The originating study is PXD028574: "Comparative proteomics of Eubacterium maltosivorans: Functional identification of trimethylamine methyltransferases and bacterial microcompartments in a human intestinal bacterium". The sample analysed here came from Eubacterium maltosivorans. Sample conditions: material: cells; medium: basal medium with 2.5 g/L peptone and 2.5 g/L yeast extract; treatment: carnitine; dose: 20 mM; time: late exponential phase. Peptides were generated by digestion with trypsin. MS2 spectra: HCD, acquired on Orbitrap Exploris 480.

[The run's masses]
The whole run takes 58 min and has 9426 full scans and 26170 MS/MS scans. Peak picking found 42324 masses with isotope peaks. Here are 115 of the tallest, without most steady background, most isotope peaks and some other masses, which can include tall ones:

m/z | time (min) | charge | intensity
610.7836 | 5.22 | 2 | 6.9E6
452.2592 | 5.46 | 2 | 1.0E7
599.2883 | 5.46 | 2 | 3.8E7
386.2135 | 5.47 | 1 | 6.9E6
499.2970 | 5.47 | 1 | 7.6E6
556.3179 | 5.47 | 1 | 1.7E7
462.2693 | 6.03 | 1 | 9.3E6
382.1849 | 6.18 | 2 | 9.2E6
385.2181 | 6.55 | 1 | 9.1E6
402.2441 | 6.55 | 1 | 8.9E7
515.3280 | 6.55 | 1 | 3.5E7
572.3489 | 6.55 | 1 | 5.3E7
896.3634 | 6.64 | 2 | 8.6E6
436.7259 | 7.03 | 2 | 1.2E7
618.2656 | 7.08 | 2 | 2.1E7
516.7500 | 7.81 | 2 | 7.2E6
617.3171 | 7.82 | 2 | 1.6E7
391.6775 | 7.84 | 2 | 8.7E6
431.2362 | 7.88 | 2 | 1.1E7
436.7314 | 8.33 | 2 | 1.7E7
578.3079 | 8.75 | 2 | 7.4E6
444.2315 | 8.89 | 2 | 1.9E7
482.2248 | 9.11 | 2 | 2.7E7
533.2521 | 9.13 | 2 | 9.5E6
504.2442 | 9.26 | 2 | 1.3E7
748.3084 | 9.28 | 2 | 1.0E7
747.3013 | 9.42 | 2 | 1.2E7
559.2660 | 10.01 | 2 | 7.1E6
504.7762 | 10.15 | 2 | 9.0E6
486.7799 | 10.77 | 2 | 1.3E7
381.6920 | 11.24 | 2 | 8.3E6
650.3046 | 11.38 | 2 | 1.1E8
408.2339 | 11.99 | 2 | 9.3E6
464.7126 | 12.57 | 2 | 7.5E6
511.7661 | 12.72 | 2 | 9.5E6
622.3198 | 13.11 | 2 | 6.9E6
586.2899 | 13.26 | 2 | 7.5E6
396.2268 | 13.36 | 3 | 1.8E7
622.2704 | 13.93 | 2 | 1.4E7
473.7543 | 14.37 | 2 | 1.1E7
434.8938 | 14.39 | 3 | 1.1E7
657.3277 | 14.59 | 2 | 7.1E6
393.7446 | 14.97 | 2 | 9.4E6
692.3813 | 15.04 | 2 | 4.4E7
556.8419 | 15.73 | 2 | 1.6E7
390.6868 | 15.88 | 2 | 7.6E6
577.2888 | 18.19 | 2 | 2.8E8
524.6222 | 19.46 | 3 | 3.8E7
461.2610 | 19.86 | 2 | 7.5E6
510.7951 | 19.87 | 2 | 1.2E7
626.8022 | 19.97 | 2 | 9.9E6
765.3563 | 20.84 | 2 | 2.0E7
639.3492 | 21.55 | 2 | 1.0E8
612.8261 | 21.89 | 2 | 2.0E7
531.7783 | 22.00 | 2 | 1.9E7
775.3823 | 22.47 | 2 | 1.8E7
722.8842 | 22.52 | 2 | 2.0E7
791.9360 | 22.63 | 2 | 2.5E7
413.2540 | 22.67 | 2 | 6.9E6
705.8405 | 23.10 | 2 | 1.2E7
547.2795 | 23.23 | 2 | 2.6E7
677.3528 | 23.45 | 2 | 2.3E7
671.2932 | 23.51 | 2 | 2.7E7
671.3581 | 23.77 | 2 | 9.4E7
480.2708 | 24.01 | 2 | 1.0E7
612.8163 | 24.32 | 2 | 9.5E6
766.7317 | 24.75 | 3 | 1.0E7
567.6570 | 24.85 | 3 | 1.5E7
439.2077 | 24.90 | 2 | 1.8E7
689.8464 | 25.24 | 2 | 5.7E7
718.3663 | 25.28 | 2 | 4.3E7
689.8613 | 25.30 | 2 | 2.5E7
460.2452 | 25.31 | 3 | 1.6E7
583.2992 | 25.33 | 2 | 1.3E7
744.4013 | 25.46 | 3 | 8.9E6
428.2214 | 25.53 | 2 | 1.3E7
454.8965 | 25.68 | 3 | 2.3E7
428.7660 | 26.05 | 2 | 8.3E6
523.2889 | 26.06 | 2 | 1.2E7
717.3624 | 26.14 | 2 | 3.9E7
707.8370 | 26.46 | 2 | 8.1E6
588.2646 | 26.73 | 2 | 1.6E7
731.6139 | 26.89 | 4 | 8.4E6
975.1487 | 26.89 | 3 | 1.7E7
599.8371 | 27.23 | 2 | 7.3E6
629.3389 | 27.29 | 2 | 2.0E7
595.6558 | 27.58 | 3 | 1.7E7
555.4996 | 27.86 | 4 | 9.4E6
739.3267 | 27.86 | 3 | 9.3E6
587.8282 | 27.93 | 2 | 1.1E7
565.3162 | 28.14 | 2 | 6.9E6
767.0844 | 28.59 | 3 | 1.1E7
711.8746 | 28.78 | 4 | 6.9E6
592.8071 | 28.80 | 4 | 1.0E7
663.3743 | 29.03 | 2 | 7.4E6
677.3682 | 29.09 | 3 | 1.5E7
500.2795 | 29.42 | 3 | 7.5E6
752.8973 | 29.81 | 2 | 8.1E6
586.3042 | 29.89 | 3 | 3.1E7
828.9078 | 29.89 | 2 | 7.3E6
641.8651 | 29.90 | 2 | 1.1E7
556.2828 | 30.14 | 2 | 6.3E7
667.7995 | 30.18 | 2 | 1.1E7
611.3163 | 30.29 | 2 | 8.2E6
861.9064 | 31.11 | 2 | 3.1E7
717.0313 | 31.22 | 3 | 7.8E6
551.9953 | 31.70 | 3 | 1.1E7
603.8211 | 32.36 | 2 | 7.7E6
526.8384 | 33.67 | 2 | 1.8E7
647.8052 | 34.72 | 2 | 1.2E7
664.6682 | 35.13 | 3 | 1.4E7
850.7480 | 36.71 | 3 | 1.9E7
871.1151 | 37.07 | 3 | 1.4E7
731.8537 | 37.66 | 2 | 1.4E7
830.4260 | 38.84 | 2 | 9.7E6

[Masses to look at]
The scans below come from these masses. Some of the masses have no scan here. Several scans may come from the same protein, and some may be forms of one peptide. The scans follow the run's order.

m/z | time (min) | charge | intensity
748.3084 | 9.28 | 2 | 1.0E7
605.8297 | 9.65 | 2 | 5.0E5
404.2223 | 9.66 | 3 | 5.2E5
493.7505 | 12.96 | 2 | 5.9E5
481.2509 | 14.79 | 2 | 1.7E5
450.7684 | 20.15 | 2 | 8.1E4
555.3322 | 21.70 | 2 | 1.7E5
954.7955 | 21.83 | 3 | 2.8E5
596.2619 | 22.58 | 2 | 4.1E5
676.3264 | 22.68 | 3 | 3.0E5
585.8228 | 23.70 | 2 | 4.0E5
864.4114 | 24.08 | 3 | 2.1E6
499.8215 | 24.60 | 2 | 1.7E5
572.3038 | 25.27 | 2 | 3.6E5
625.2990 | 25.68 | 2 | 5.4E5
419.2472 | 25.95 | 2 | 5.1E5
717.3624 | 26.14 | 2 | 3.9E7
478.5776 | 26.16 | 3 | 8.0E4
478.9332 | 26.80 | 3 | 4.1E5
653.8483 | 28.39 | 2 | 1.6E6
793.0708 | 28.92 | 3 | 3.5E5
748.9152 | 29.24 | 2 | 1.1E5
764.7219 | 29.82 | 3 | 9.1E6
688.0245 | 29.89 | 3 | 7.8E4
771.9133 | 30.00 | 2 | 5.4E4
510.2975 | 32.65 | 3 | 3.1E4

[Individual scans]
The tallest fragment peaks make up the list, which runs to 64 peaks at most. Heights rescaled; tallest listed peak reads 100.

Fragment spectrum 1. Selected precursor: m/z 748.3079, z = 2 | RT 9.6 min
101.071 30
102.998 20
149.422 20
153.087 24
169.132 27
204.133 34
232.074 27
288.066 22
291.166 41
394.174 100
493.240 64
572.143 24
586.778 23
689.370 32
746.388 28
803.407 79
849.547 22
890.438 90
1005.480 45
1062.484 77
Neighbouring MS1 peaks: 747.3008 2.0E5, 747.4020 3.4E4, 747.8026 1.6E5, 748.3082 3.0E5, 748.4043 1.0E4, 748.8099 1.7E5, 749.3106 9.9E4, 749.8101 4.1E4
Possible peptides:
#1 DSCQGDSGGPVVCSGK, 0.99
Assignments:
* 101.071 = immonium Q
* 204.133 = y2
* 232.074 = internal CQ
* 288.066 = b3-H2O
* 291.166 = y3
* 394.174 = y4
* 493.240 = y5
* 586.778 = y13-H2O²⁺
* 689.370 = y7
* 746.388 = y8
* 803.407 = y9
* 890.438 = y10
* 1005.480 = y11
* 1062.484 = y12

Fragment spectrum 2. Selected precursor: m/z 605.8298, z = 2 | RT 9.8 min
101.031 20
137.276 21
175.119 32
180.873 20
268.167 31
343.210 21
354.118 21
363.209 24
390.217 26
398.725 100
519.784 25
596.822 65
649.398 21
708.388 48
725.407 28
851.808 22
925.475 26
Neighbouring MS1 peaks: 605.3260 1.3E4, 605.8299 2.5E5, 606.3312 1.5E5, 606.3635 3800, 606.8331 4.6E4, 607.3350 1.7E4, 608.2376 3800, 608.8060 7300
Possible peptides:
#1 ATLEAPERPAR, 0.99
Assignments:
* 175.119 = y1
* 268.167 = b3-H2O
* 343.210 = y3
* 363.209 = y6²⁺
* 390.217 = y7-NH3²⁺
* 398.725 = y7²⁺
* 519.784 = y9²⁺
* 596.822 = parent-H2O²⁺
* 708.388 = y6-NH3
* 725.407 = y6

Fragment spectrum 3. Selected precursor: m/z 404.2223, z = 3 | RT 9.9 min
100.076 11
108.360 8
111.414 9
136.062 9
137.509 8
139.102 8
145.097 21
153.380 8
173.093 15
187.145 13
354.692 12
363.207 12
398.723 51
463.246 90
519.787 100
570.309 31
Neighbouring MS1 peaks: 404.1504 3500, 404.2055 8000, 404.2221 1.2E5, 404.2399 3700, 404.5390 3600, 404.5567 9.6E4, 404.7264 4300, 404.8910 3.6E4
The same neutral mass as scan 2, in a different charge state and at about the same time. Recurring here: scan 2's y6²⁺, y7²⁺ and y9²⁺.
Possible peptides:
#1 ATLEAPERPAR, 0.99
Assignments:
* 145.097 = a2
* 173.093 = b2
* 354.692 = y6-NH3²⁺
* 363.207 = y6²⁺
* 398.723 = y7²⁺
* 463.246 = y8²⁺
* 519.787 = y9²⁺
* 570.309 = y10²⁺

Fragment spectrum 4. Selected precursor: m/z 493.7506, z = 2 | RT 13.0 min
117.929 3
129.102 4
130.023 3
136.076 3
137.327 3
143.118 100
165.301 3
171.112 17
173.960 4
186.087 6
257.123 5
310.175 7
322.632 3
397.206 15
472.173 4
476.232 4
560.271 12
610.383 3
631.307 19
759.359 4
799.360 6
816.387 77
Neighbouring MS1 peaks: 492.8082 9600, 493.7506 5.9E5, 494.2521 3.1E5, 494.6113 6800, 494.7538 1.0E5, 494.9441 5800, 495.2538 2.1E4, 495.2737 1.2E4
Possible peptides:
#1 GIGQAYSYK, 0.99
Assignments:
* 129.102 = y1-H2O
* 136.076 = immonium Y
* 143.118 = a2
* 171.112 = b2
* 186.087 = internal GQ
* 257.123 = internal GQA
* 310.175 = y2
* 397.206 = y3
* 560.271 = y4
* 631.307 = y5
* 759.359 = y6
* 799.360 = y7-NH3
* 816.387 = y7

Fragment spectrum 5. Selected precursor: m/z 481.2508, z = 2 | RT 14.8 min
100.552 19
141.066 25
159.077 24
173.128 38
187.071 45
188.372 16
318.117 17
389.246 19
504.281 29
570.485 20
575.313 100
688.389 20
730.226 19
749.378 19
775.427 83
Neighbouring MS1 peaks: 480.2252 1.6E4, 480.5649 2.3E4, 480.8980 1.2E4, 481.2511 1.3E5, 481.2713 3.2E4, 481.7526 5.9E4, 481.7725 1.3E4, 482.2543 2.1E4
Possible peptides:
#1 GESIADTIR, 0.99
Assignments:
* 159.077 = a2
* 187.071 = b2
* 389.246 = y3
* 504.281 = y4
* 575.313 = y5
* 688.389 = y6
* 775.427 = y7

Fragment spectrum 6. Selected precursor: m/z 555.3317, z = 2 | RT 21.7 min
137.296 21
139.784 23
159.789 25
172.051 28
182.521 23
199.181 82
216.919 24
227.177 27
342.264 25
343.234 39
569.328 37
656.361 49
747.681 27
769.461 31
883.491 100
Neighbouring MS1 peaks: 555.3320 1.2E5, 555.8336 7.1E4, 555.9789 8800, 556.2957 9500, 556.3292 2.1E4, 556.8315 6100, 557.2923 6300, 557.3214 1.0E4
Possible peptides:
#1 LINISPEPVK, 0.90
Assignments:
* 199.181 = a2
* 227.177 = b2
* 343.234 = y3
* 569.328 = y5
* 656.361 = y6
* 883.491 = y8

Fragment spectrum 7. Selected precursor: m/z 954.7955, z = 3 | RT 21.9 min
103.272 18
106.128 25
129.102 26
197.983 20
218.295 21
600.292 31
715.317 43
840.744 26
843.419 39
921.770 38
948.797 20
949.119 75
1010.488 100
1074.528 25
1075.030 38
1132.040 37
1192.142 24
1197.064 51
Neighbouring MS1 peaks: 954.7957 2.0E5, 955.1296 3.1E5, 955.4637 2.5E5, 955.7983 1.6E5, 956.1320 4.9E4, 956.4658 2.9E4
Possible peptides:
#1 VNEKEDKPLSSEEQERADEVQFGAK, 0.60
#2 something else, 0.40
Assignments:
* 129.102 = y1-H2O
* 600.292 = b5
* 715.317 = b6
* 840.744 = y22³⁺
* 843.419 = b7
* 921.770 = y24³⁺
* 948.797 = parent-H2O³⁺
* 949.119 = parent-NH3³⁺
* 1010.488 = y18²⁺
* 1074.528 = y19²⁺
* 1075.030 = y19²⁺ iso1
* 1132.040 = y20²⁺

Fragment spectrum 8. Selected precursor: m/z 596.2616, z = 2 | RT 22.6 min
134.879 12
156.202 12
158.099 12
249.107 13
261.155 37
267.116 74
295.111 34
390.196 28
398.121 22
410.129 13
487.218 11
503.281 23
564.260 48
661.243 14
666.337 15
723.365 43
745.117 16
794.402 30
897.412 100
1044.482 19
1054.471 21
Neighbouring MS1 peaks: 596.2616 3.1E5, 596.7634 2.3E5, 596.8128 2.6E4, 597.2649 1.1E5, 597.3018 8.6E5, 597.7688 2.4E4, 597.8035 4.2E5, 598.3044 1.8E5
Possible peptides:
#1 M[Oxidation]FCAGYLEGGK, 0.99
Assignments:
* 261.155 = y3
* 267.116 = a2
* 295.111 = b2
* 390.196 = y4
* 398.121 = b3
* 503.281 = y5
* 564.260 = parent-CH4SO²⁺
* 666.337 = y6
* 723.365 = y7
* 794.402 = y8
* 897.412 = y9
* 1044.482 = y10

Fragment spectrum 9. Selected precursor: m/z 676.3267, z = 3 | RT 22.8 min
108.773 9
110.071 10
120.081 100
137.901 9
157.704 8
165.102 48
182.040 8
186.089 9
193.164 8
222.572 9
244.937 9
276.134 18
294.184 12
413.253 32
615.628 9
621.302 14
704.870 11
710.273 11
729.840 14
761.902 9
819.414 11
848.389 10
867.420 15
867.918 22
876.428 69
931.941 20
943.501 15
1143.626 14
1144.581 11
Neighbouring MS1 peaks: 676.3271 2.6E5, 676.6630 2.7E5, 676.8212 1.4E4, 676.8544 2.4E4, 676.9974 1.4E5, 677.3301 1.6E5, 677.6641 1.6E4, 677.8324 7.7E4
Possible peptides:
#1 FQGGDNAGHTVINEHGVFK, 0.90
Assignments:
* 110.071 = immonium H
* 120.081 = immonium F
* 186.089 = internal QG
* 276.134 = b2
* 294.184 = y2
* 704.870 = y13²⁺
* 761.902 = y14²⁺
* 819.414 = y15²⁺
* 867.420 = b17²⁺
* 867.918 = y17-NH3²⁺
* 876.428 = y17²⁺
* 931.941 = b18-H2O²⁺
* 943.501 = y8
* 1143.626 = y10

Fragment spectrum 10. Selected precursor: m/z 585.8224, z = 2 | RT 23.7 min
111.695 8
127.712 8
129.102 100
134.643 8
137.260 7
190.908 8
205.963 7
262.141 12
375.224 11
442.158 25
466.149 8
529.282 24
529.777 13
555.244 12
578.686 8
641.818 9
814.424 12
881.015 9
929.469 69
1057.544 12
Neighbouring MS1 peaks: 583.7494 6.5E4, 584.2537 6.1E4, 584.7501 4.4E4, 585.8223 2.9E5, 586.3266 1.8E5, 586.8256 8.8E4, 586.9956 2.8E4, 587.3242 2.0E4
Possible peptides:
#1 LKDYYILDK, 0.99
Assignments:
* 129.102 = y1-H2O
* 262.141 = y2
* 375.224 = y3
* 442.158 = internal DYY
* 529.282 = y8²⁺
* 555.244 = internal DYYI
* 814.424 = y6
* 929.469 = y7
* 1057.544 = y8

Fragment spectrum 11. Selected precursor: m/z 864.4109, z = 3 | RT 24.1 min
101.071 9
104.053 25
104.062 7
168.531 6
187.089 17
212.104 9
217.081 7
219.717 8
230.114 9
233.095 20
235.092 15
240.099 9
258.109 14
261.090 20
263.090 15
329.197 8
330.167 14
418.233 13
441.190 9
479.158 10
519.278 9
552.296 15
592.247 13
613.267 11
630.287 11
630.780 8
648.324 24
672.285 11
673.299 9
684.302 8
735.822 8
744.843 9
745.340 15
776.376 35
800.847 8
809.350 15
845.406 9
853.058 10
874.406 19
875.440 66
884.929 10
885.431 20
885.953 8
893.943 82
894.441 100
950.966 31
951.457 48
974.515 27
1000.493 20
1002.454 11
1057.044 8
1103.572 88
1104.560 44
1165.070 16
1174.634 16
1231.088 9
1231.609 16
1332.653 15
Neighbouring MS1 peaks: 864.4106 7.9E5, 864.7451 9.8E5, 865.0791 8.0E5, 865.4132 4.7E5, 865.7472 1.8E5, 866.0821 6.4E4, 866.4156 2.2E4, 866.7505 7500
Possible peptides:
#1 MEENKLEQEQTQEVVQETEAAK, 0.99
Assignments:
* 101.071 = immonium Q
* 104.053 = immonium M
* 233.095 = a2
* 261.090 = b2
* 418.233 = y4
* 519.278 = y5
* 630.287 = b10²⁺
* 648.324 = y6
* 672.285 = b11-NH3²⁺
* 735.822 = b12-H2O²⁺
* 744.843 = b12²⁺
* 745.340 = b12²⁺ iso1
* 776.376 = y7
* 800.847 = b13-NH3²⁺
* 809.350 = b13²⁺
* 874.406 = b7
* 875.440 = y8
* 974.515 = y9
* 1002.454 = b8
* 1103.572 = y10
* 1231.609 = y11
* 1332.653 = y12

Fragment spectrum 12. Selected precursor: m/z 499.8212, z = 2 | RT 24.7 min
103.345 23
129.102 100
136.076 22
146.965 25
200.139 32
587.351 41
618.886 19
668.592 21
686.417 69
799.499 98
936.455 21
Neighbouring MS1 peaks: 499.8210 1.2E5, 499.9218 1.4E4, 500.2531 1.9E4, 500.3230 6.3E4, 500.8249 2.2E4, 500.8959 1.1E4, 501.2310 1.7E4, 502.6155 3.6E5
Possible peptides:
#1 AKLVADLIR, 0.90
Assignments:
* 200.139 = b2
* 587.351 = y5
* 686.417 = y6
* 799.499 = y7

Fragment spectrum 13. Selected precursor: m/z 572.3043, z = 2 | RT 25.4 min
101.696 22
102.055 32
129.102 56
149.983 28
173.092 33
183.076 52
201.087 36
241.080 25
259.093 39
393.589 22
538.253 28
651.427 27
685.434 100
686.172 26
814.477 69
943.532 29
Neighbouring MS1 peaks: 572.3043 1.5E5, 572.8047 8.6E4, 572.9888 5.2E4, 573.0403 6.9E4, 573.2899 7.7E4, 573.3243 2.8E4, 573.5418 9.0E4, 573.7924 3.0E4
Possible peptides:
#1 EAEELGNLIR, 0.90
Assignments:
* 102.055 = a1
* 173.092 = a2
* 183.076 = b2-H2O
* 201.087 = b2
* 241.080 = internal EE-H2O
* 259.093 = internal EE
* 685.434 = y6
* 814.477 = y7
* 943.532 = y8

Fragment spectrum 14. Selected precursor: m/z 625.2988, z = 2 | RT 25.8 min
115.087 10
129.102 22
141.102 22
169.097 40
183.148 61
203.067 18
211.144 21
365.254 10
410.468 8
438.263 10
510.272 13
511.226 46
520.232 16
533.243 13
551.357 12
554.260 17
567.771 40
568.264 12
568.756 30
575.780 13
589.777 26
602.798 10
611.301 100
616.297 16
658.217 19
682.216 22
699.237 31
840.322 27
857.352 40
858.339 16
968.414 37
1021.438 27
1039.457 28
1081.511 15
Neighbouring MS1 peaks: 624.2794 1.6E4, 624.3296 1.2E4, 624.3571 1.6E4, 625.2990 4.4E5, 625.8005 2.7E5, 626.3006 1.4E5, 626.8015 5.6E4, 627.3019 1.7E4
Possible peptides: none found

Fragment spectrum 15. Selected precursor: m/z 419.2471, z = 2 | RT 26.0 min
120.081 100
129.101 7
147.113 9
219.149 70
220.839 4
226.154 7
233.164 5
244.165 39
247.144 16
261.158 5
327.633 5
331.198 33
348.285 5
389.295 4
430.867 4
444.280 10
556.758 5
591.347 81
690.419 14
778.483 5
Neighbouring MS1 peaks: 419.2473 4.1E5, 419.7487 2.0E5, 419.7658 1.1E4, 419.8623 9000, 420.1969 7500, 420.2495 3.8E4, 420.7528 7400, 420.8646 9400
Possible peptides:
#1 FVFISPK, 0.99
Assignments:
* 120.081 = immonium F
* 129.101 = y1-H2O
* 147.113 = y1
* 219.149 = a2
* 226.154 = y2-H2O
* 233.164 = internal FI-CO
* 244.165 = y2
* 247.144 = b2
* 261.158 = internal FI
* 331.198 = y3
* 444.280 = y4
* 591.347 = y5
* 690.419 = y6

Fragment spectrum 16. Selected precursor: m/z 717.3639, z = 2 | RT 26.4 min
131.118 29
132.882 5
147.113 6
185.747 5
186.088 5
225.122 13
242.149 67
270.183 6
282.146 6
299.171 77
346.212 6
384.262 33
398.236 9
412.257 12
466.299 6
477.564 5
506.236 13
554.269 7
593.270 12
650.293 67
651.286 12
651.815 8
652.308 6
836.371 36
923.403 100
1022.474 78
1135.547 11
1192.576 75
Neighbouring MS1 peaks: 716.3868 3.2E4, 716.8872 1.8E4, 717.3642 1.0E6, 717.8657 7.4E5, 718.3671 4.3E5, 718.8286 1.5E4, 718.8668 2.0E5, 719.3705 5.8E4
Possible peptides:
#1 LQGIVSWGSGCAQK, 0.99
Assignments:
* 147.113 = y1
* 186.088 = internal QG
* 225.122 = b2-NH3
* 242.149 = b2
* 270.183 = internal GIV
* 282.146 = b3-NH3
* 299.171 = b3
* 346.212 = y3
* 384.262 = a4
* 398.236 = internal QGIV
* 412.257 = b4
* 506.236 = y5
* 593.270 = y6
* 650.293 = y7
* 651.815 = y13-H2O²⁺
* 652.308 = y13-NH3²⁺
* 836.371 = y8
* 923.403 = y9
* 1022.474 = y10
* 1135.547 = y11
* 1192.576 = y12

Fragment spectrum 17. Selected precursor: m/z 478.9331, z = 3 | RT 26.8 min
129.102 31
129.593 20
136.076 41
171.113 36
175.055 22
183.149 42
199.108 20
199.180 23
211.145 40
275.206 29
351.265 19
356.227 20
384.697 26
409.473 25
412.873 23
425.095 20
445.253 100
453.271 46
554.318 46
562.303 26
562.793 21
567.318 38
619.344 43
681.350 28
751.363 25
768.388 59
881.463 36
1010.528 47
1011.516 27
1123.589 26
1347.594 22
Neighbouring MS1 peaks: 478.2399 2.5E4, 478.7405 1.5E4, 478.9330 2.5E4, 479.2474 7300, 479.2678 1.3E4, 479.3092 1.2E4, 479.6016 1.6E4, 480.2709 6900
Possible peptides:
#1 TPLLELSNYEKK, 0.99
Assignments:
* 129.102 = y1-H2O
* 129.593 = y2-NH3²⁺
* 136.076 = immonium Y
* 171.113 = a2
* 183.149 = internal PL-CO
* 199.108 = b2
* 211.145 = internal PL
* 275.206 = y2
* 384.697 = y6²⁺
* 445.253 = y11³⁺
* 453.271 = internal PLLE
* 554.318 = b5
* 562.303 = y9²⁺
* 567.318 = y4
* 681.350 = y5
* 751.363 = y6-NH3
* 768.388 = y6
* 881.463 = y7
* 1010.528 = y8
* 1123.589 = y9

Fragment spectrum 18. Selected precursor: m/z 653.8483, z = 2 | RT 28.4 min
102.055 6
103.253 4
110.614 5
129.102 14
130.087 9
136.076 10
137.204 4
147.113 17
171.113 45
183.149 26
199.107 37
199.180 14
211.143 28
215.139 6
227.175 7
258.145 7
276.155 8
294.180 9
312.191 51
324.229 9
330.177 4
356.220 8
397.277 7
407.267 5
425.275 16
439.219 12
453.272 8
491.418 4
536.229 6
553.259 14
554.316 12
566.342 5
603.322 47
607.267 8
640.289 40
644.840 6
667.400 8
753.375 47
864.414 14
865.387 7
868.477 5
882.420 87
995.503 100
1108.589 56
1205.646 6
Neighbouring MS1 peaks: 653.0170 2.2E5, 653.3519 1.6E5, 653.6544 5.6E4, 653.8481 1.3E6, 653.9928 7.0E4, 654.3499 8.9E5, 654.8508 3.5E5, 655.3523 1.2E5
Against scan 17, this peptide measures about 128.10 Da lighter. Shared peaks include scan 17's b2 and b5. Shifted by that mass: that scan's y2 to 147.113 (y1 here), y4 to 439.219 (y3 here), y5 to 553.259 (y4 here), y6 to 640.289 (y5 here), y7 to 753.375 (y6 here).
Possible peptides:
#1 TPLLELSNYEK, 0.99
Assignments:
* 102.055 = immonium E
* 129.102 = y1-H2O
* 130.087 = y1-NH3
* 136.076 = immonium Y
* 147.113 = y1
* 171.113 = a2
* 183.149 = internal PL-CO
* 199.107 = b2
* 199.180 = internal LL-CO
* 211.143 = internal PL
* 227.175 = internal LL
* 258.145 = y2-H2O
* 276.155 = y2
* 294.180 = b3-H2O
* 312.191 = b3
* 324.229 = internal PLL
* 356.220 = internal LLE
* 397.277 = a4
* 407.267 = b4-H2O
* 425.275 = b4
* 439.219 = y3
* 453.272 = internal PLLE
* 536.229 = y4-NH3
* 553.259 = y4
* 554.316 = b5
* 603.322 = y10²⁺
* 640.289 = y5
* 644.840 = parent-H2O²⁺
* 667.400 = b6
* 753.375 = y6
* 864.414 = y7-H2O
* 865.387 = y7-NH3
* 868.477 = b8
* 882.420 = y7
* 995.503 = y8
* 1108.589 = y9
* 1205.646 = y10

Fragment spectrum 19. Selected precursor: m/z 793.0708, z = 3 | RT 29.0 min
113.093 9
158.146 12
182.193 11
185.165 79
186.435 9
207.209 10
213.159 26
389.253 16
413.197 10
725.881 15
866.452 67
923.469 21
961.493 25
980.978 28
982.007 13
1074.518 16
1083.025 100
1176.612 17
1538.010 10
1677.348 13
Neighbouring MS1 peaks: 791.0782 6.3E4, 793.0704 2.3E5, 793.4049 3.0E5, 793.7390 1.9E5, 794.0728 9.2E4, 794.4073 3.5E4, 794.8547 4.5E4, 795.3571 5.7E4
Possible peptides:
#1 VIGFDNPANSSVSKGESIADTIR, 0.90
Assignments:
* 185.165 = a2
* 213.159 = b2
* 389.253 = y3
* 866.452 = y17²⁺
* 923.469 = y18²⁺
* 961.493 = y9
* 980.978 = y19²⁺
* 1074.518 = y21-NH3²⁺
* 1083.025 = y21²⁺
* 1176.612 = y11

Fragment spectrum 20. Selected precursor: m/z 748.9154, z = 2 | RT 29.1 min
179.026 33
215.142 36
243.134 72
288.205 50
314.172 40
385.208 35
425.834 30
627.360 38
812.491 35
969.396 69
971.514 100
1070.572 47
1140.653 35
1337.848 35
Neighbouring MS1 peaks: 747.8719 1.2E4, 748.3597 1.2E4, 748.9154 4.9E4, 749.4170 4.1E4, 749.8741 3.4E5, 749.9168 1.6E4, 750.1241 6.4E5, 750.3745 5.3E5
Possible peptides:
#1 LEAIVPVINNQMR, 0.90
Assignments:
* 215.142 = a2
* 243.134 = b2
* 314.172 = b3
* 971.514 = y8
* 1070.572 = y9

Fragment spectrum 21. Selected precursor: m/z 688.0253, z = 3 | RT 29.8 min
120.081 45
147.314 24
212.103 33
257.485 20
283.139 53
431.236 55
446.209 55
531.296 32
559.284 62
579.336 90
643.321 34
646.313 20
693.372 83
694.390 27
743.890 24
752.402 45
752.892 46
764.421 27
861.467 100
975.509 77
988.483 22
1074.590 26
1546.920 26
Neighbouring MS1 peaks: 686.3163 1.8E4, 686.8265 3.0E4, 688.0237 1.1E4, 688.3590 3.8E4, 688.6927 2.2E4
Possible peptides:
#1 PNSFIPGQFVNPANPAVHR, 0.99
Assignments:
* 120.081 = immonium F
* 212.103 = b2
* 283.139 = internal PGQ
* 431.236 = y8²⁺
* 446.209 = b4
* 531.296 = a5
* 559.284 = b5
* 579.336 = y5
* 643.321 = internal PGQFVN
* 693.372 = y6
* 743.890 = y14-NH3²⁺
* 752.402 = y14²⁺
* 764.421 = y7
* 861.467 = y8
* 975.509 = y9
* 988.483 = b9
* 1074.590 = y10

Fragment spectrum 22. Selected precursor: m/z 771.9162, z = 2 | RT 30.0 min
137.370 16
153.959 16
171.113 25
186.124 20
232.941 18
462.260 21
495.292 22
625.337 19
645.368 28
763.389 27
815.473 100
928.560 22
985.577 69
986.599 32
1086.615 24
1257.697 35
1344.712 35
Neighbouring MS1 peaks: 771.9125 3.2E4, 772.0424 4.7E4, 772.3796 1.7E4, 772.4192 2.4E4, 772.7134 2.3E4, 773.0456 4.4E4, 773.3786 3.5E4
Possible peptides:
#1 PTSGNTGIGLASVAAAR, 0.90
Assignments:
* 171.113 = a2
* 645.368 = y7
* 763.389 = parent-NH3²⁺
* 815.473 = y9
* 928.560 = y10
* 985.577 = y11
* 1086.615 = y12
* 1257.697 = y14
* 1344.712 = y15

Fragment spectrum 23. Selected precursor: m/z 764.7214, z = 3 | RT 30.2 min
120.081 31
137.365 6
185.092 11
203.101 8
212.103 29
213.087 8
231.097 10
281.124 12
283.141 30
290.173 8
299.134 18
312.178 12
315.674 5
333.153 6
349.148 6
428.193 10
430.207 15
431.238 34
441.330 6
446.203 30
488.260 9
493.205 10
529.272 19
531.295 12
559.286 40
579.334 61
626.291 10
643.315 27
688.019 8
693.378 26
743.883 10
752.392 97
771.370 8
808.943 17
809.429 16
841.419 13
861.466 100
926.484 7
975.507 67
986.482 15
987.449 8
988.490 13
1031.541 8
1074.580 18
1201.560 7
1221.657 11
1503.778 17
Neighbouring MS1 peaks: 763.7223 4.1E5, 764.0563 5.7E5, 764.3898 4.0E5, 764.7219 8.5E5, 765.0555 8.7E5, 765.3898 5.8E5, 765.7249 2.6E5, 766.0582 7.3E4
Compared with scan 21, the neutral mass is about 230.09 Da heavier. The peaks in common include that scan's y5, y6, y8, y8²⁺, y9, y10 and y14²⁺.
Possible peptides:
#1 ETPNSFIPGQFVNPANPAVHR, 0.99
Assignments:
* 120.081 = immonium F
* 203.101 = a2
* 212.103 = internal PN
* 213.087 = b2-H2O
* 231.097 = b2
* 281.124 = internal PNS-H2O
* 283.141 = internal PGQ
* 290.173 = y5²⁺
* 299.134 = internal PNS
* 312.178 = y2
* 333.153 = internal GQF
* 349.148 = internal NSF
* 430.207 = internal PGQF
* 431.238 = y8²⁺
* 446.203 = internal PNSF
* 488.260 = y9²⁺
* 529.272 = y10-NH3²⁺
* 559.286 = internal PNSFI
* 579.334 = y5
* 643.315 = internal PGQFVN
* 693.378 = y6
* 743.883 = y14-NH3²⁺
* 752.392 = y14²⁺
* 771.370 = b7-H2O
* 808.943 = y15²⁺
* 861.466 = y8
* 975.507 = y9
* 1031.541 = y19²⁺
* 1074.580 = y10
* 1201.560 = b11-NH3
* 1221.657 = y11
* 1503.778 = y14

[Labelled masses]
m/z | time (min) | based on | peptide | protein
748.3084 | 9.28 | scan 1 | DSCQGDSGGPVVCSGK | PRSS1 of Bos taurus, a contaminant
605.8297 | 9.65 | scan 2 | ATLEAPERPAR | ispH
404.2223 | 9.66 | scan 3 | ATLEAPERPAR | ispH
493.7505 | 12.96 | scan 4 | GIGQAYSYK | purA
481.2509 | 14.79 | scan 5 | GESIADTIR | pyrB
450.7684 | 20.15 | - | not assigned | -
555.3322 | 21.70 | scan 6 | LINISPEPVK | Transglutaminase (A0A4P9C6Z5)
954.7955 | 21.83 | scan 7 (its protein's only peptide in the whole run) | VNEKEDKPLSSEEQERADEVQFGAK (uncertain) | Uncharacterized protein (A0A4P9C5H6), if the peptide is right (rests on one peptide)
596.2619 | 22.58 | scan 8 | M[Oxidation]FCAGYLEGGK | PRSS1 of Bos taurus, a contaminant
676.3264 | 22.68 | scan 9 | FQGGDNAGHTVINEHGVFK | purA
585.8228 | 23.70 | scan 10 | LKDYYILDK | pyrB
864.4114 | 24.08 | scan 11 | MEENKLEQEQTQEVVQETEAAK | ispH
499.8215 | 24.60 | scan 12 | AKLVADLIR | rplV
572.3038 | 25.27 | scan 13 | EAEELGNLIR | Transglutaminase (A0A4P9C6Z5)
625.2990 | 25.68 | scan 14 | not assigned | -
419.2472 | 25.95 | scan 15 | FVFISPK | pyrB
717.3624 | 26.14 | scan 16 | LQGIVSWGSGCAQK | PRSS1 of Bos taurus, a contaminant
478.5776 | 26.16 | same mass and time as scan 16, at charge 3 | LQGIVSWGSGCAQK | PRSS1 of Bos taurus, a contaminant
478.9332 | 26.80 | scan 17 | TPLLELSNYEKK | cysK
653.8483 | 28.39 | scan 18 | TPLLELSNYEK | cysK
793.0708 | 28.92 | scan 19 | VIGFDNPANSSVSKGESIADTIR | pyrB
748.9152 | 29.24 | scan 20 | LEAIVPVINNQMR | purA
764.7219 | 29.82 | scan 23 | ETPNSFIPGQFVNPANPAVHR | cysK
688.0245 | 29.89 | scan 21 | PNSFIPGQFVNPANPAVHR | cysK
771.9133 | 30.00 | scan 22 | PTSGNTGIGLASVAAAR | cysK
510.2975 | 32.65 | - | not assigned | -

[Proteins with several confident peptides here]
- Scans 1, 8 and 16: 3 peptides of Serine protease 1 (PRSS1, P00760, Bos taurus), a common contaminant. These scans cover residues 183-223 of its 246 residues.
- Scans 2, 3 and 11: 2 peptides of 4-hydroxy-3-methylbut-2-enyl diphosphate reductase (ispH, A0A2A5TA71). These scans cover residues 275-296 and 660-670 of its 730 residues.
- Scans 4, 9 and 20: 3 peptides of Adenylosuccinate synthetase (purA, A0A4P9C7V0). These scans cover residues 33-51, 128-136 and 157-169 of its 421 residues.
- Scans 5, 10, 15 and 19: 4 peptides of Aspartate carbamoyltransferase (pyrB, A0A4P9C8L9). These scans cover residues 70-92, 183-189 and 241-249 of its 308 residues.
- Scans 6 and 13: 2 peptides of Transglutaminase (CPZ25_007980, A0A4P9C6Z5). These scans cover residues 167-176 and 193-202 of its 454 residues.
- Scans 17, 18, 21, 22 and 23: 5 peptides of Cysteine synthase (cysK, A0A4P9CC48). These scans cover residues 15-26, 73-89 and 138-158 of its 310 residues.